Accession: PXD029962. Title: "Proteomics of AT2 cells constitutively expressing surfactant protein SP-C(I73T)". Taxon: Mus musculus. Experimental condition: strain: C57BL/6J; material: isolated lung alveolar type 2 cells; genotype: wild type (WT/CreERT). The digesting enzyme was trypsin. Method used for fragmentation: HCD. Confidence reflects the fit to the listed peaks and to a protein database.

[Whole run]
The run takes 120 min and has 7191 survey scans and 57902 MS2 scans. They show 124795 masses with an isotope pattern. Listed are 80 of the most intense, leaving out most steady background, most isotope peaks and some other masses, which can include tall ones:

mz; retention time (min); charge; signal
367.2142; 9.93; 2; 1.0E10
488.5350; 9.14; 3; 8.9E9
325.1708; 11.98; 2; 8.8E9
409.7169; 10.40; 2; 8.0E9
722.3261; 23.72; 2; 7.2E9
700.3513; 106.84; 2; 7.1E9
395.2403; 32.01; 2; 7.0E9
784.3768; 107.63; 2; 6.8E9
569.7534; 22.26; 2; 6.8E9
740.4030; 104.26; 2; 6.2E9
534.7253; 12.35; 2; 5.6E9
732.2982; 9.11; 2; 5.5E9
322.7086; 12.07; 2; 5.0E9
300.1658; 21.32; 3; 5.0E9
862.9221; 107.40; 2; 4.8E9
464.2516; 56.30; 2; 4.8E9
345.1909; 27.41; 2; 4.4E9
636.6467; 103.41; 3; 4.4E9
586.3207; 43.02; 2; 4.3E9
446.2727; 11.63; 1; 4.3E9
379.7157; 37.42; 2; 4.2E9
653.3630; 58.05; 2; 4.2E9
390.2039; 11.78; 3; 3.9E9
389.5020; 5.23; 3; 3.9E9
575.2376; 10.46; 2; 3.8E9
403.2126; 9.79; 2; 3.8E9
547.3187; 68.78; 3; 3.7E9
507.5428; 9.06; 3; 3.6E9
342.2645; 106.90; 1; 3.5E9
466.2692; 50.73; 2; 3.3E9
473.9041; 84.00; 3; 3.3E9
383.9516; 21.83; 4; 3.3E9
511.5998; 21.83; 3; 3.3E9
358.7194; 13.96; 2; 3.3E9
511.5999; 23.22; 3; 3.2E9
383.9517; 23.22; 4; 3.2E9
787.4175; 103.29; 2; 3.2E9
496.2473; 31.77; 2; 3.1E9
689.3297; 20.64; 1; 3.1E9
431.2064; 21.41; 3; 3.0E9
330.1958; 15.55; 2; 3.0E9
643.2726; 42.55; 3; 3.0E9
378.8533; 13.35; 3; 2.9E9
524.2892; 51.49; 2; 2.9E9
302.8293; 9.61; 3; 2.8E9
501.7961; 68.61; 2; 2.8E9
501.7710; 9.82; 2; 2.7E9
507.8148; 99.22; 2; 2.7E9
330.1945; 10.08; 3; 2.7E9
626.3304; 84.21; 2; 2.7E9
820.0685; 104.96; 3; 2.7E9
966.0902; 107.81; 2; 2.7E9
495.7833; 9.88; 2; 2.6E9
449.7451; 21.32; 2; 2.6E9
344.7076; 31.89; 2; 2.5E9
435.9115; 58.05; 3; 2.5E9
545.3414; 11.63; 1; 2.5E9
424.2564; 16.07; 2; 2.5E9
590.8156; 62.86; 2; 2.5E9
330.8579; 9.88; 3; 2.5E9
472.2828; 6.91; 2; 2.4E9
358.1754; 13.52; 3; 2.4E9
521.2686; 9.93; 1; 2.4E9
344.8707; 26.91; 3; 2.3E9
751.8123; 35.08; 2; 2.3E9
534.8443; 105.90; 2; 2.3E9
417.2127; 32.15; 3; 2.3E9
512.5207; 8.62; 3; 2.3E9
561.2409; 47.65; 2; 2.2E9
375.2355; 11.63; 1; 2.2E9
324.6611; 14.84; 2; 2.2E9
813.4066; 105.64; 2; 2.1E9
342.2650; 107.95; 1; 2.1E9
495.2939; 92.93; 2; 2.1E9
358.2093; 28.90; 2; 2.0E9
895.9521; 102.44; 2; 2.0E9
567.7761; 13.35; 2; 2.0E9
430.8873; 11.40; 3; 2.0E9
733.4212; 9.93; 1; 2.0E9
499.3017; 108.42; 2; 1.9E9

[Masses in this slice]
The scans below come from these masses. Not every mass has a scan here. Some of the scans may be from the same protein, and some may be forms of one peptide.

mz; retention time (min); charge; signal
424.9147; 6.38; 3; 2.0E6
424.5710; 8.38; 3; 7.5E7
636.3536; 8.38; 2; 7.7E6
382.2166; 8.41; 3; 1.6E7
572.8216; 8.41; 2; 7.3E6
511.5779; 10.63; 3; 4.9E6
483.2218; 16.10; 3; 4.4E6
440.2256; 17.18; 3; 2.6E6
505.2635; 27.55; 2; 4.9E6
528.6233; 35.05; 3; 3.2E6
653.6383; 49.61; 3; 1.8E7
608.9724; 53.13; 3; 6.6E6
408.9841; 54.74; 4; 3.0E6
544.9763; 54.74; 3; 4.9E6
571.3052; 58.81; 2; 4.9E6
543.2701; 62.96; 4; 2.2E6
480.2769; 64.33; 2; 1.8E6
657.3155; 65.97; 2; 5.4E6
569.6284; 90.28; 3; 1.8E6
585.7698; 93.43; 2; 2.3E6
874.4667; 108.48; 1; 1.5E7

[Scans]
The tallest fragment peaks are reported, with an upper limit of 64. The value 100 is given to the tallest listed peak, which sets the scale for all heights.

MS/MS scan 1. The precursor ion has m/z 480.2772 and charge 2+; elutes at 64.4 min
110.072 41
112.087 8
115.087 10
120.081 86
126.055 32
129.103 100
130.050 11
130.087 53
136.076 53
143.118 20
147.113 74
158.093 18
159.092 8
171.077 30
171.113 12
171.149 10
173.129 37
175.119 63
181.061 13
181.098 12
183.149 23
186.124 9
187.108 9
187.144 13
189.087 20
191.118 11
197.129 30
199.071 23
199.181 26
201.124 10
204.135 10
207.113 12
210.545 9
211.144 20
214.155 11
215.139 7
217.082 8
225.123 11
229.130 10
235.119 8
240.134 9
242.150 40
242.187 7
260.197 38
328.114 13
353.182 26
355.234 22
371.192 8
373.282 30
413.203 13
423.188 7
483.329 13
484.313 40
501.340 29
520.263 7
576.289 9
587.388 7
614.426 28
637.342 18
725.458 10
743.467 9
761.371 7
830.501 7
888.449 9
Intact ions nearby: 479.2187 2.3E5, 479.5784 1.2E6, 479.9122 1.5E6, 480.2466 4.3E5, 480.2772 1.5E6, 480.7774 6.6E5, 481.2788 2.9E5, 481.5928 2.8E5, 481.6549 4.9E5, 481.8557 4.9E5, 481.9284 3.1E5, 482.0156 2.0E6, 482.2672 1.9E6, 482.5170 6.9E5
Candidate peptides:
1. ESEIQLLK: 0.95
2. DTEIQLLK: 0.05
More than one sequence is compatible with the scan.
Protein: Testis-specific gene 10 protein (Tsga10, Q6NY15)
Fragment ions, assuming the first: 147.113 (y1); 260.197 (y2); 373.282 (y3); 501.340 (y4); 614.426 (y5); 743.467 (y6); 830.501 (y7); 217.082 (b2); 129.103 (y1-H2O); 130.087 (y1-NH3); 242.187 (y2-H2O); 483.329 (y4-H2O); 484.313 (y4-NH3); 725.458 (y6-H2O); 199.071 (b2-H2O); 328.114 (b3-H2O); 189.087 (a2); 353.182 (internal EIQ-H2O); 355.234 (internal IQL); 371.192 (internal EIQ)

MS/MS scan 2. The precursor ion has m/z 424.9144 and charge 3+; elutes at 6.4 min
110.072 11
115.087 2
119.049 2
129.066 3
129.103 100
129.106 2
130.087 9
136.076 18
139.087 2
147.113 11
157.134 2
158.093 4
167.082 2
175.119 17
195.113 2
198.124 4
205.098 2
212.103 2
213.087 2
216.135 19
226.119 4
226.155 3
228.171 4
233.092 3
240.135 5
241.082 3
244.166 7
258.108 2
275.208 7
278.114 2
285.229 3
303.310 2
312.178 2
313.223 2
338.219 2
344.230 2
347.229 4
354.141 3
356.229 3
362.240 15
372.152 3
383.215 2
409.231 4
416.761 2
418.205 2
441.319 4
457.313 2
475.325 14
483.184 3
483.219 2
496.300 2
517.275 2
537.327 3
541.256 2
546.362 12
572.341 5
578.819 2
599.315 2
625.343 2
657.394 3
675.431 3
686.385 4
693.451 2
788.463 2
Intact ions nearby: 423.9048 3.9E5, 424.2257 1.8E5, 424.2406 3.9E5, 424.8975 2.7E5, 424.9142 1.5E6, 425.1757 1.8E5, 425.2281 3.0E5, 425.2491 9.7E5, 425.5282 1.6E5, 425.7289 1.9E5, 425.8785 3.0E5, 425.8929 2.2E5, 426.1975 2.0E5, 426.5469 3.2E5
Candidate peptides:
1. VKQENQALSKK: 0.99
Protein: Testis-specific gene 10 protein (Tsga10, Q6NY15)
Fragment ions: 147.113 (y1); 275.208 (y2); 362.240 (y3); 475.325 (y4); 546.362 (y5); 788.463 (y7); 228.171 (b2); 356.229 (b3); 599.315 (b5); 129.103 (y1-H2O); 130.087 (y1-NH3); 344.230 (y3-H2O); 457.313 (y4-H2O); 657.394 (y6-NH3); 578.819 (y10-NH3(2+)); 338.219 (b3-H2O); 354.141 (internal QEN-H2O); 372.152 (internal QEN)

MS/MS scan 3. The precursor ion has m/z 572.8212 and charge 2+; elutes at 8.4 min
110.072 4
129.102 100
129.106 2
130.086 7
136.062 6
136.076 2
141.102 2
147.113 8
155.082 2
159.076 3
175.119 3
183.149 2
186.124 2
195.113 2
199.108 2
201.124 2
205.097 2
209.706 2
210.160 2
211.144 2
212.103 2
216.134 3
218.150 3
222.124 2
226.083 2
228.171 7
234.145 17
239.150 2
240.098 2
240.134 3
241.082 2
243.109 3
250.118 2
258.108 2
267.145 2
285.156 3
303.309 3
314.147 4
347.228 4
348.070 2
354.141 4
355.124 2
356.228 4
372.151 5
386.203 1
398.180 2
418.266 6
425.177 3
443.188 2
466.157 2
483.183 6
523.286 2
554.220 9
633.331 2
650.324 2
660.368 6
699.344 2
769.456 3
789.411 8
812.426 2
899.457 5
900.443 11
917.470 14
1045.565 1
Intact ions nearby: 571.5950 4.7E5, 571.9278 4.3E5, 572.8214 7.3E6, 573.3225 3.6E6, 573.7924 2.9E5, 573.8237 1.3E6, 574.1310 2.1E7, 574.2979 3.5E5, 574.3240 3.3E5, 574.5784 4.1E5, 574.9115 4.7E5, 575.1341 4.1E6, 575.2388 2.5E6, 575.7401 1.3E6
Relative to scan 2, the neutral mass is about 128.09 Da lighter. The peaks in common include that scan's b2, b3 and y1. Moved by the same mass: that scan's y3 to 234.145 (y2 here), y4 to 347.228 (y3 here), y5 to 418.266 (y4 here), y7 to 660.368 (y6 here).
Candidate peptides:
1. VKQENQALSK: 0.99
Protein: Testis-specific gene 10 protein (Tsga10, Q6NY15)
Fragment ions: 147.113 (y1); 234.145 (y2); 347.228 (y3); 418.266 (y4); 660.368 (y6); 789.411 (y7); 917.470 (y8); 1045.565 (y9); 523.286 (y9(2+)); 228.171 (b2); 356.228 (b3); 129.102 (y1-H2O); 130.086 (y1-NH3); 216.134 (y2-H2O); 386.203 (y7-H2O(2+)); 899.457 (y8-H2O); 900.443 (y8-NH3); 210.160 (b2-H2O); 211.144 (b2-NH3); 314.147 (internal NQA); 354.141 (internal QEN-H2O); 372.151 (internal QEN); 443.188 (internal ENQA)

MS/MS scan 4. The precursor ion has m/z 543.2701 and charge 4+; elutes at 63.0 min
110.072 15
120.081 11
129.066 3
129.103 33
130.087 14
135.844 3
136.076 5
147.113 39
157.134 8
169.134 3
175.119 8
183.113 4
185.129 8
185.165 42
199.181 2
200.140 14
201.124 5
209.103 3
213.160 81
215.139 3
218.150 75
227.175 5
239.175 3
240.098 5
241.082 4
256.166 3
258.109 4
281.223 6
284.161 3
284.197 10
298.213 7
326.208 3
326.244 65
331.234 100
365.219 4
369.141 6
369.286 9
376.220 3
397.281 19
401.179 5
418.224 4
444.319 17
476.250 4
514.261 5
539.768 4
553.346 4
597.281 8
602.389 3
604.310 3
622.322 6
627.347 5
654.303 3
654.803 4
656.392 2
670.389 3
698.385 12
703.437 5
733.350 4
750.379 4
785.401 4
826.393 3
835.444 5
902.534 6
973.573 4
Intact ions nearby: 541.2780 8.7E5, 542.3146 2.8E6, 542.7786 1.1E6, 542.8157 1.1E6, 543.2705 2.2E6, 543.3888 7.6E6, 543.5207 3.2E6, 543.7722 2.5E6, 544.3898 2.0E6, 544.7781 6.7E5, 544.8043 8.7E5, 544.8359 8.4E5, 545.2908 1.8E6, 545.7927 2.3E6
Candidate peptides:
1. ERDILAHENDNLQEQFAK: 0.99
Protein: Testis-specific gene 10 protein (Tsga10, Q6NY15)
Fragment ions: 147.113 (y1); 218.150 (y2); 365.219 (y3); 183.113 (y3(2+)); 622.322 (y5); 750.379 (y6); 401.179 (b3); 514.261 (b4); 627.347 (b5); 698.385 (b6); 835.444 (b7); 418.224 (b7(2+)); 539.768 (b9(2+)); 597.281 (b10(2+)); 654.303 (b11(2+)); 129.103 (y1-H2O); 130.087 (y1-NH3); 200.140 (y2-H2O); 201.124 (y2-NH3); 476.250 (y4-NH3); 604.310 (y5-H2O); 733.350 (y6-NH3); 670.389 (a6); 298.213 (internal ILA); 110.072 (immonium H); 120.081 (immonium F); 654.803 (b11(2+) M+1)
Further peaks fit a co-eluting peptide: IAAQTLLGTAK, 2+, precursor 543.83. Ions: 185.129 (b2); 256.166 (b3); 376.220 (y4); 602.389 (y6); 703.437 (y7); 902.534 (y9); 973.573 (y10)

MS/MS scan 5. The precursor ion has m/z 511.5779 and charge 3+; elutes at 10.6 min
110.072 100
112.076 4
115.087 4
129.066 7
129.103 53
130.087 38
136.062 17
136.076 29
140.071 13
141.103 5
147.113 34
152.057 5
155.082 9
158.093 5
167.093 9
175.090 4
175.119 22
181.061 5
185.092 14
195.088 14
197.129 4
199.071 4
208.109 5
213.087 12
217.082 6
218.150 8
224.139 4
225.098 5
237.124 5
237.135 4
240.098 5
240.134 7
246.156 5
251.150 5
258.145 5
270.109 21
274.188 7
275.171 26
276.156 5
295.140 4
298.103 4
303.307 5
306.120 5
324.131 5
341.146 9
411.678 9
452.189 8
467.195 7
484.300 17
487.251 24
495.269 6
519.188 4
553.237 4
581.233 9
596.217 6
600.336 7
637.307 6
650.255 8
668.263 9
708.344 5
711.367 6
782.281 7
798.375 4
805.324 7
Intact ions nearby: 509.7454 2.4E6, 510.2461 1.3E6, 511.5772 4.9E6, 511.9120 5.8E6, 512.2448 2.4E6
Candidate peptides:
1. HGEQESHQLPDGAK: 0.99
Protein: Ciliary microtubule inner protein 2B (Cimip2b, A2AIP0)
Fragment ions: 147.113 (y1); 218.150 (y2); 275.171 (y3); 487.251 (y5); 600.336 (y6); 195.088 (b2); 324.131 (b3); 452.189 (b4); 581.233 (b5); 668.263 (b6); 805.324 (b7); 467.195 (b8(2+)); 129.103 (y1-H2O); 130.087 (y1-NH3); 258.145 (y3-NH3); 711.367 (y7-NH3); 306.120 (b3-H2O); 650.255 (b6-H2O); 167.093 (a2); 553.237 (a5); 129.066 (internal GA); 185.092 (internal PD-CO); 199.071 (internal ES-H2O); 213.087 (internal PD); 217.082 (internal ES); 225.098 (internal SH); 270.109 (internal PDG); 341.146 (internal PDGA); 110.072 (immonium H)

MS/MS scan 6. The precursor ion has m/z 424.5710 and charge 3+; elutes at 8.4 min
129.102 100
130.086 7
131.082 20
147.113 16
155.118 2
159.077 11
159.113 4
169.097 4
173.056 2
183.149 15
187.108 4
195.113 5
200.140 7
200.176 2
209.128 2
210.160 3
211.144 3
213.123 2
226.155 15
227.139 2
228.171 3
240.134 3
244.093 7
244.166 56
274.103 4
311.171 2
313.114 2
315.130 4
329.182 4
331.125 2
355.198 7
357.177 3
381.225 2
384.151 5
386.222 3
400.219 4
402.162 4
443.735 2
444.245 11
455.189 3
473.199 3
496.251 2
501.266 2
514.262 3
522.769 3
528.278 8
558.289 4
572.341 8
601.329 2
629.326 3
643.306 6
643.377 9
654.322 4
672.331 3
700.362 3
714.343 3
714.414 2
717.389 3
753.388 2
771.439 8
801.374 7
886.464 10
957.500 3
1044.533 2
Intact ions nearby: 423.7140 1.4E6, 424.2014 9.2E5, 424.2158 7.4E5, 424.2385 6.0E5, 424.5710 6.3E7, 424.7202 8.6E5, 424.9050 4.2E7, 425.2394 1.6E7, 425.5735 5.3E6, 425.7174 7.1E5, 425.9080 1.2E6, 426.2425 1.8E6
Candidate peptides:
1. KVSADGAAKAEPK: 0.99
Protein: Non-histone chromosomal protein HMG-14 (Hmgn1, P18608)
Fragment ions: 147.113 (y1); 244.166 (y2); 187.108 (y3(2+)); 444.245 (y4); 572.341 (y5); 643.377 (y6); 714.414 (y7); 771.439 (y8); 386.222 (y8(2+)); 886.464 (y9); 443.735 (y9(2+)); 957.500 (y10); 1044.533 (y11); 522.769 (y11(2+)); 228.171 (b2); 501.266 (b5); 558.289 (b6); 629.326 (b7); 700.362 (b8); 129.102 (y1-H2O); 130.086 (y1-NH3); 226.155 (y2-H2O); 227.139 (y2-NH3); 355.198 (y3-H2O); 210.160 (b2-H2O); 211.144 (b2-NH3); 200.176 (a2); 601.329 (a7); 244.093 (internal ADG); 274.103 (internal SAD); 311.171 (internal KAE-H2O); 315.130 (internal ADGA); 329.182 (internal KAE); 331.125 (internal SADG); 400.219 (internal AKAE)

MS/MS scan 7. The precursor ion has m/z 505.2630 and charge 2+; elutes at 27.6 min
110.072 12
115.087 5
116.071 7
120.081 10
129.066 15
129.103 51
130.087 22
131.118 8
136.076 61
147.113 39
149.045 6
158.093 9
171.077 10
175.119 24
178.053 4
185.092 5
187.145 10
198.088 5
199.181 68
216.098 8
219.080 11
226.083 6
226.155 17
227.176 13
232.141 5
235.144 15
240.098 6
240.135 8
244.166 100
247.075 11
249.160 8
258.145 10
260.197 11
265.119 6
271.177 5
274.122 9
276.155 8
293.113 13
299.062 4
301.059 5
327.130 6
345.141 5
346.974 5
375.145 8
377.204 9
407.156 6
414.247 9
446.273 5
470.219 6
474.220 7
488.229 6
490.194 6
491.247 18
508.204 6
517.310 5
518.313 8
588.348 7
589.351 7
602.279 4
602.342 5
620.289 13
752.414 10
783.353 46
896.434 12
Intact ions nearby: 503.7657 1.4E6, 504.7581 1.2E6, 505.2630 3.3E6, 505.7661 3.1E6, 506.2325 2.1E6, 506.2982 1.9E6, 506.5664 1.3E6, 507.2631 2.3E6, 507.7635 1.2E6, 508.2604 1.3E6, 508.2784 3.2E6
Candidate peptides:
1. LLYENTEK: 0.99
Protein: Testis-specific gene 10 protein (Tsga10, Q6NY15)
Fragment ions: 147.113 (y1); 276.155 (y2); 377.204 (y3); 491.247 (y4); 620.289 (y5); 783.353 (y6); 896.434 (y7); 227.176 (b2); 129.103 (y1-H2O); 130.087 (y1-NH3); 258.145 (y2-H2O); 474.220 (y4-NH3); 602.279 (y5-H2O); 199.181 (a2); 327.130 (internal ENT-H2O); 345.141 (internal ENT); 407.156 (internal YEN); 508.204 (internal YENT); 136.076 (immonium Y)

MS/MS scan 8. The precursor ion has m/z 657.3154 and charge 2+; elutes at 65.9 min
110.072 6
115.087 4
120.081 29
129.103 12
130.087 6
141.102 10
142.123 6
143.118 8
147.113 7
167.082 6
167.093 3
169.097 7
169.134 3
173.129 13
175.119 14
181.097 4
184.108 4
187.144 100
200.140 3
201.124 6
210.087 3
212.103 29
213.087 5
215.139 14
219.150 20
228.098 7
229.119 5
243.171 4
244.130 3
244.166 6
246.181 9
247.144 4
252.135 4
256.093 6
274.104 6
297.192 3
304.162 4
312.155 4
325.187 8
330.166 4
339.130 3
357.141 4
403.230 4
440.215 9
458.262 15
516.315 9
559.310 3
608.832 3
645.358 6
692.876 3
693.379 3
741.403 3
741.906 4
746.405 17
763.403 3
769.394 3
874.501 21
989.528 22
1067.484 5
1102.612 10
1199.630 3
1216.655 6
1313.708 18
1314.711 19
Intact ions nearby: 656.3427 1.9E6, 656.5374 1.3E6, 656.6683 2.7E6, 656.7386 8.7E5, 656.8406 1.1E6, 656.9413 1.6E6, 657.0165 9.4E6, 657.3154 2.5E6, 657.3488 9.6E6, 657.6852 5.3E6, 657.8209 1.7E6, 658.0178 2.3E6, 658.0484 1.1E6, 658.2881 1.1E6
Candidate peptides:
1. FVGSC(cam)GFTPDVK: 0.99
Protein: Transducin beta-like protein 2 (Tbl2, Q9R099)
Fragment ions: 147.113 (y1); 246.181 (y2); 458.262 (y4); 559.310 (y5); 763.403 (y7); 1067.484 (y10); 247.144 (b2); 129.103 (y1-H2O); 130.087 (y1-NH3); 219.150 (a2); 120.081 (immonium F)
Further peaks fit a co-eluting peptide: TLDGTPAPNIDKTELVER, 3+, precursor 657.02. Ions: 175.119 (y1); 215.139 (b2); 304.162 (y2); 330.166 (b3); 403.230 (y3); 516.315 (y4); 645.358 (y5); 746.405 (y6); 874.501 (y7); 989.528 (y8); 1102.612 (y9); 1216.655 (y10); 1313.708 (y11)

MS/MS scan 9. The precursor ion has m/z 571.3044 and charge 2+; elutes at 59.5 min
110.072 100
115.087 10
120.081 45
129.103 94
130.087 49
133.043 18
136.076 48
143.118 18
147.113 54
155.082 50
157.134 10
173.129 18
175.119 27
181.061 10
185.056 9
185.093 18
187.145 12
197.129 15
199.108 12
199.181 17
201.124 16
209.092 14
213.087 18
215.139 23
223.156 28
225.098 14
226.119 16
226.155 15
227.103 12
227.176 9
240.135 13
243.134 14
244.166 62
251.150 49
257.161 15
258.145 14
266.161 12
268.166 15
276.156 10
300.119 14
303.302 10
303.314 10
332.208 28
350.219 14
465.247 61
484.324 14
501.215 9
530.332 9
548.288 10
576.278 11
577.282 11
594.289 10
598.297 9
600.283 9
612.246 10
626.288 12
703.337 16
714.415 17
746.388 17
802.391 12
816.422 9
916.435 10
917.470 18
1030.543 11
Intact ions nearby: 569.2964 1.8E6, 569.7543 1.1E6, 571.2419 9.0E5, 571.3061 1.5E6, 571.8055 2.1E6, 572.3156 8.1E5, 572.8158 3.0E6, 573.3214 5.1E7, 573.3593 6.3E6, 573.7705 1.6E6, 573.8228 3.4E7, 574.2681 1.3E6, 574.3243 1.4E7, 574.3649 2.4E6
Candidate peptides: no peptide assigned

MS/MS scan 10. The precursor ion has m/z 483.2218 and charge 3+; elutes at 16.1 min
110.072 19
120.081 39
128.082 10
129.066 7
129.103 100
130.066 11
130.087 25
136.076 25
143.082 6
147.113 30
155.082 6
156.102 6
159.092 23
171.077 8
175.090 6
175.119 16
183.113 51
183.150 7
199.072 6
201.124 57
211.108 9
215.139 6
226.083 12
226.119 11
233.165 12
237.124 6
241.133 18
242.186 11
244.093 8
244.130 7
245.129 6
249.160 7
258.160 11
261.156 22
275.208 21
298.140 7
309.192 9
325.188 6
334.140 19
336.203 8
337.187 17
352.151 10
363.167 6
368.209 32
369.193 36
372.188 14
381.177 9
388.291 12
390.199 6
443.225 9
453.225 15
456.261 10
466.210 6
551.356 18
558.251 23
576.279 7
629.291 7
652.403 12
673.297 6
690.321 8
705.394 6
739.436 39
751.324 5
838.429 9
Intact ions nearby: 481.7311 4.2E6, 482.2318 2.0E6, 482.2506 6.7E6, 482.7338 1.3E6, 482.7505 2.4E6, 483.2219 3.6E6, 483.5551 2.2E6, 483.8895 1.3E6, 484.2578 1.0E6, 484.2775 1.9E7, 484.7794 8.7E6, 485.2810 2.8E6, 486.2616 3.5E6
Candidate peptides:
1. KANEDAENWENK: 0.99
Protein: Testis-specific gene 10 protein (Tsga10, Q6NY15)
Fragment ions: 147.113 (y1); 261.156 (y2); 390.199 (y3); 576.279 (y4); 690.321 (y5); 443.225 (b4); 558.251 (b5); 629.291 (b6); 129.103 (y1-H2O); 130.087 (y1-NH3); 244.130 (y2-NH3); 372.188 (y3-H2O); 673.297 (y5-NH3); 183.113 (b2-NH3); 159.092 (immonium W)

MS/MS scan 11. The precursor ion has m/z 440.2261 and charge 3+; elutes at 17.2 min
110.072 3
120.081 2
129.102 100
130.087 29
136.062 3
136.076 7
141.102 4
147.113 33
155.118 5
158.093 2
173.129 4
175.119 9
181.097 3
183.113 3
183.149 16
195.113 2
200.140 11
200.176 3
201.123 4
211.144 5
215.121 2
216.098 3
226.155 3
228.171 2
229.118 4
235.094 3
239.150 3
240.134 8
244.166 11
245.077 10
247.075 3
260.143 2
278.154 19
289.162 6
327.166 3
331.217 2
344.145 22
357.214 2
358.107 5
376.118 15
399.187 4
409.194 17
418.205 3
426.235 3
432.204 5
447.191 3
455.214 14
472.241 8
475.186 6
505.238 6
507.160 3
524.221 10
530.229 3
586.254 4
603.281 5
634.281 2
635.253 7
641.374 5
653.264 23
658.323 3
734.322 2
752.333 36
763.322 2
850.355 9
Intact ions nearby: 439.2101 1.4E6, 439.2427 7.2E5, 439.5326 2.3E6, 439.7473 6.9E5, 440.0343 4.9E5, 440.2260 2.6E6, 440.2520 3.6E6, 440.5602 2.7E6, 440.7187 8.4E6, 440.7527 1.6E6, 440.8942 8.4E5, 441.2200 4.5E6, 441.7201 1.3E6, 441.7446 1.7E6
Candidate peptides:
1. NILKSEESENR: 0.90
Protein: Testis-specific gene 10 protein (Tsga10, Q6NY15)
Fragment ions: 175.119 (y1); 289.162 (y2); 418.205 (y3); 505.238 (y4); 634.281 (y5); 763.322 (y6); 850.355 (y7); 158.093 (y1-NH3); 226.155 (b4-H2O(2+)); 200.140 (a2)

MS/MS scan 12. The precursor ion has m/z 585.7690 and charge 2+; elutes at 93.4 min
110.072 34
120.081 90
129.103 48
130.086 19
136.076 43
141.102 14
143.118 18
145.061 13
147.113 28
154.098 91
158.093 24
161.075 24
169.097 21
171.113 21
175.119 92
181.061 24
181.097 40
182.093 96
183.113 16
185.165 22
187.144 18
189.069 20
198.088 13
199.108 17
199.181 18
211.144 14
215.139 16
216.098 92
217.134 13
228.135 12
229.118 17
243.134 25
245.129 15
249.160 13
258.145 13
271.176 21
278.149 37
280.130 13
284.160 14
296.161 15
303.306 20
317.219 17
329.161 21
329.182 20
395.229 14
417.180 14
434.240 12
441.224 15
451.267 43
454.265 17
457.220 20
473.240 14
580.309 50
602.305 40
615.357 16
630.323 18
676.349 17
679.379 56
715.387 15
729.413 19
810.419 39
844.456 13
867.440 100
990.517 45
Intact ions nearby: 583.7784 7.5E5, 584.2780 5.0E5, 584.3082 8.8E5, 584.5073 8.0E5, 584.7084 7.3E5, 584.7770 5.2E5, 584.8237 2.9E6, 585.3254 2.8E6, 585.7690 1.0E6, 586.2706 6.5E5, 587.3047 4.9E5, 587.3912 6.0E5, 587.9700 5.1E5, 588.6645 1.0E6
Candidate peptides:
1. DGMGMVEYLR: 0.99
Protein: Serine/arginine-rich splicing factor 9 (Srsf9, Q9D0B0)
Fragment ions: 175.119 (y1); 451.267 (y3); 580.309 (y4); 679.379 (y5); 810.419 (y6); 867.440 (y7); 158.093 (y1-NH3); 271.176 (y2-NH3); 434.240 (y3-NH3); 145.061 (a2); 417.180 (internal GMVE); 136.076 (immonium Y)

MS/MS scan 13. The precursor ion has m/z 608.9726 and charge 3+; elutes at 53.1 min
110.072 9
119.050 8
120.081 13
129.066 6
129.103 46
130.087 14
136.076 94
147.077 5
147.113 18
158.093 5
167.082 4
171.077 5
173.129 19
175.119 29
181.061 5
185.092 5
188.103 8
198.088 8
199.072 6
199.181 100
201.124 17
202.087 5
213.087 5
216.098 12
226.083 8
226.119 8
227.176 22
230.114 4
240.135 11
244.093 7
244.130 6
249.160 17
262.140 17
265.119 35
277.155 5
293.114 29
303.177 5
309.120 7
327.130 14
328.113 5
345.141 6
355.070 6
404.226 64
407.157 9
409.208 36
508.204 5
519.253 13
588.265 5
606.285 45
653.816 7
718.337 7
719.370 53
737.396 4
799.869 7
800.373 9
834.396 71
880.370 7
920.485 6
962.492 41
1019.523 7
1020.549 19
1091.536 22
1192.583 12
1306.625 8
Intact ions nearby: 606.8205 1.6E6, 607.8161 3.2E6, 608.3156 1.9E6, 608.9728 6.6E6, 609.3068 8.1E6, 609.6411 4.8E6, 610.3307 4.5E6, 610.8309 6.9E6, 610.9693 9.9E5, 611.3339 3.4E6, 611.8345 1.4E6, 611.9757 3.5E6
Relative to scan 7, this peptide measures about 815.38 Da heavier. The peaks in common include that scan's b2. Moved by the same mass: scan 7's y1 to 962.492 (y8 here), y2 to 1091.536 (y9 here), y3 to 1192.583 (y10 here), y4 to 1306.625 (y11 here).
Candidate peptides:
1. LLYENTEKDLSDTQR: 0.99
Protein: Testis-specific gene 10 protein (Tsga10, Q6NY15)
Fragment ions: 175.119 (y1); 303.177 (y2); 404.226 (y3); 519.253 (y4); 606.285 (y5); 719.370 (y6); 834.396 (y7); 962.492 (y8); 1091.536 (y9); 1192.583 (y10); 1306.625 (y11); 653.816 (y11(2+)); 718.337 (y12(2+)); 799.869 (y13(2+)); 227.176 (b2); 158.093 (y1-NH3); 199.181 (a2); 173.129 (internal LS-CO); 188.103 (internal NT-CO); 198.088 (internal NT-H2O); 201.124 (internal LS); 216.098 (internal NT); 226.083 (internal EN-H2O); 230.114 (internal TQ); 244.093 (internal EN); 244.130 (internal KD); 249.160 (internal LY-CO); 265.119 (internal YE-CO); 277.155 (internal LY); 293.114 (internal YE); 327.130 (internal ENT-H2O); 345.141 (internal ENT); 407.157 (internal YEN); 508.204 (internal YENT); 136.076 (immonium Y); 800.373 (y13(2+) M+1)

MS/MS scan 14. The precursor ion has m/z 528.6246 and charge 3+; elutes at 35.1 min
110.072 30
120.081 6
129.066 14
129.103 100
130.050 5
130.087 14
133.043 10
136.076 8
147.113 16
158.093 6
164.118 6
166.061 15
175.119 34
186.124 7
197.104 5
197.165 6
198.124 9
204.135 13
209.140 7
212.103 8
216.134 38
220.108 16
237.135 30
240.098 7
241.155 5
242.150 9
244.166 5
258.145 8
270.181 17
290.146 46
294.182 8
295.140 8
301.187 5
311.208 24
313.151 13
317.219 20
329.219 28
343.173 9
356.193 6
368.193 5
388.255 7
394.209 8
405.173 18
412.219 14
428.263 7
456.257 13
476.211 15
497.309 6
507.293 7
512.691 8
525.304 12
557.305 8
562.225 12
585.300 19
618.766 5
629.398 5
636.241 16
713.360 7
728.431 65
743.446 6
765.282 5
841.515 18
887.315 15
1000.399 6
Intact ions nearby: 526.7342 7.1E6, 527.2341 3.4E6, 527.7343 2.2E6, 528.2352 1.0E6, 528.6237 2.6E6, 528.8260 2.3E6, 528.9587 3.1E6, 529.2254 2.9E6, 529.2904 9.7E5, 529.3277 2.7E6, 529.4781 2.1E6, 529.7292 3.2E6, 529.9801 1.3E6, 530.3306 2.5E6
Candidate peptides:
1. GRELEQQNLQLQK: 0.90
Protein: Cingulin (Cgn, P59242)
Fragment ions: 147.113 (y1); 388.255 (y3); 629.398 (y5); 743.446 (y6); 343.173 (b3); 456.257 (b4); 585.300 (b5); 713.360 (b6); 129.103 (y1-H2O); 130.087 (y1-NH3); 258.145 (y2-NH3); 197.104 (b2-NH3); 428.263 (a4); 557.305 (a5)
Further peaks fit a co-eluting peptide: VHKEC(cam)C(cam)HGDLLEC(cam)ADDR, 4+, precursor 529.23. Ions: 175.119 (y1); 237.135 (b2); 290.146 (y2); 405.173 (y3); 476.211 (y4); 636.241 (y5); 765.282 (y6)

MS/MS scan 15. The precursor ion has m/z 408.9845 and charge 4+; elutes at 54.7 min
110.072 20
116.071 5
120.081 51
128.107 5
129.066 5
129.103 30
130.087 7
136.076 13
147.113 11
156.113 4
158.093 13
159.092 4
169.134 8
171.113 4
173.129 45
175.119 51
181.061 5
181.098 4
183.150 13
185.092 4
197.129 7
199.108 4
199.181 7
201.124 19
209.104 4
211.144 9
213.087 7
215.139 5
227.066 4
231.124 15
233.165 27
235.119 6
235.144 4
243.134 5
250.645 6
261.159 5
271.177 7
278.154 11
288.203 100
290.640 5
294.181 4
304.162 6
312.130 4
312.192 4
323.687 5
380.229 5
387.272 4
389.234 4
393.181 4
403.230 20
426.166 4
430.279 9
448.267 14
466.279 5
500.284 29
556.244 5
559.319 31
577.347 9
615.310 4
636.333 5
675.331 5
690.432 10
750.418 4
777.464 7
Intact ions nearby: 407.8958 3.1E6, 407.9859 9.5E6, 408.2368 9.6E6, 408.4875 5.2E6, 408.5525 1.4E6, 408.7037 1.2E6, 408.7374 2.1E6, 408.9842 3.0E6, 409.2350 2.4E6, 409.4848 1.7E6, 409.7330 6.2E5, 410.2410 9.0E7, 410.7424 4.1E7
Candidate peptides:
1. TVKHPTLLQDPDLR: 0.99
Protein: Sorting nexin-2 (Snx2, Q9CWK8)
Fragment ions: 175.119 (y1); 288.203 (y2); 403.230 (y3); 500.284 (y4); 250.645 (y4(2+)); 615.310 (y5); 201.124 (b2); 466.279 (b4); 777.464 (b7); 389.234 (b7(2+)); 158.093 (y1-NH3); 271.177 (y2-NH3); 312.192 (b3-NH3); 448.267 (b4-H2O); 323.687 (b6-H2O(2+)); 380.229 (b7-H2O(2+)); 173.129 (a2); 171.113 (internal PT-CO); 181.098 (internal PT-H2O); 185.092 (internal DP-CO); 197.129 (internal TL-H2O); 199.108 (internal PT); 213.087 (internal DP); 215.139 (internal TL); 235.119 (internal HP); 110.072 (immonium H)

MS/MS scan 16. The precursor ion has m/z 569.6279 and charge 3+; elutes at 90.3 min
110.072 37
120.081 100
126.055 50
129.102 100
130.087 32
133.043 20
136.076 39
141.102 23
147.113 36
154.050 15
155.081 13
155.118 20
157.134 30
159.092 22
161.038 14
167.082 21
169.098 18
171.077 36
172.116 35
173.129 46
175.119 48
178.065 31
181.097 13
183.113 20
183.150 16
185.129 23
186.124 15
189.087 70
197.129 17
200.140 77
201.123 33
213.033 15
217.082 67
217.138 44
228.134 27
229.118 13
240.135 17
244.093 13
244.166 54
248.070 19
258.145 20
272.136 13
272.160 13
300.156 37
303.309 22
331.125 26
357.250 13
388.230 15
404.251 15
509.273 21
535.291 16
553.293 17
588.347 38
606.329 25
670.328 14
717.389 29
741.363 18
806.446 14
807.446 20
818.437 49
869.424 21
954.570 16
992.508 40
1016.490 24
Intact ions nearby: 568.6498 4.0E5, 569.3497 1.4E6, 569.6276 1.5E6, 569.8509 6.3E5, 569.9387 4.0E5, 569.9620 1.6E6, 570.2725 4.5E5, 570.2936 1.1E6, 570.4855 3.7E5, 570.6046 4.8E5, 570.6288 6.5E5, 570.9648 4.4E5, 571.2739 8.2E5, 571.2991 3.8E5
Candidate peptides:
1. SENIASLGESLAMKEK: 0.99
Protein: Testis-specific gene 10 protein (Tsga10, Q6NY15)
Fragment ions: 147.113 (y1); 404.251 (y3); 535.291 (y4); 606.329 (y5); 806.446 (y7); 992.508 (y9); 217.082 (b2); 331.125 (b3); 129.102 (y1-H2O); 130.087 (y1-NH3); 258.145 (y2-H2O); 189.087 (a2); 272.160 (internal IAS); 300.156 (internal LGE)

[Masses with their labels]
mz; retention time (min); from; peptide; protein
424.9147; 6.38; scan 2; VKQENQALSKK; Tsga10
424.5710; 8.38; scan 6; KVSADGAAKAEPK; Hmgn1
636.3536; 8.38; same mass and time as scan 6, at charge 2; KVSADGAAKAEPK; Hmgn1
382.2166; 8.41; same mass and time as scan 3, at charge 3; VKQENQALSK; Tsga10
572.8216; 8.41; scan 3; VKQENQALSK; Tsga10
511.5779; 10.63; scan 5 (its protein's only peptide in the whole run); HGEQESHQLPDGAK; Cimip2b (rests on one peptide)
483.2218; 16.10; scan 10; KANEDAENWENK; Tsga10
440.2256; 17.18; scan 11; NILKSEESENR; Tsga10
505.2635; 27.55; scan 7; LLYENTEK; Tsga10
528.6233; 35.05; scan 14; GRELEQQNLQLQK; Cgn
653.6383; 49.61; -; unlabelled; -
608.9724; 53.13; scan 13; LLYENTEKDLSDTQR; Tsga10
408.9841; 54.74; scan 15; TVKHPTLLQDPDLR; Snx2
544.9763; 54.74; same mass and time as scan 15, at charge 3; TVKHPTLLQDPDLR; Snx2
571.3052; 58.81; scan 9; unlabelled; -
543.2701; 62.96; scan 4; ERDILAHENDNLQEQFAK; Tsga10
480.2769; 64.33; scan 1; ESEIQLLK; Tsga10
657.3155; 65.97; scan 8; FVGSC(cam)GFTPDVK; Tbl2
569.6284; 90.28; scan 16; SENIASLGESLAMKEK; Tsga10
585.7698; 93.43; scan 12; DGMGMVEYLR; Srsf9
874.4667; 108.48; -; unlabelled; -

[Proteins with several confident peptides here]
- Scans 1, 2, 3, 4, 7, 10, 11, 13 and 16: 9 peptides of Testis-specific gene 10 protein (Tsga10, Q6NY15). These scans cover residues 205-219, 281-296, 346-374, 401-411, 419-430 and 589-596 of its 697 residues.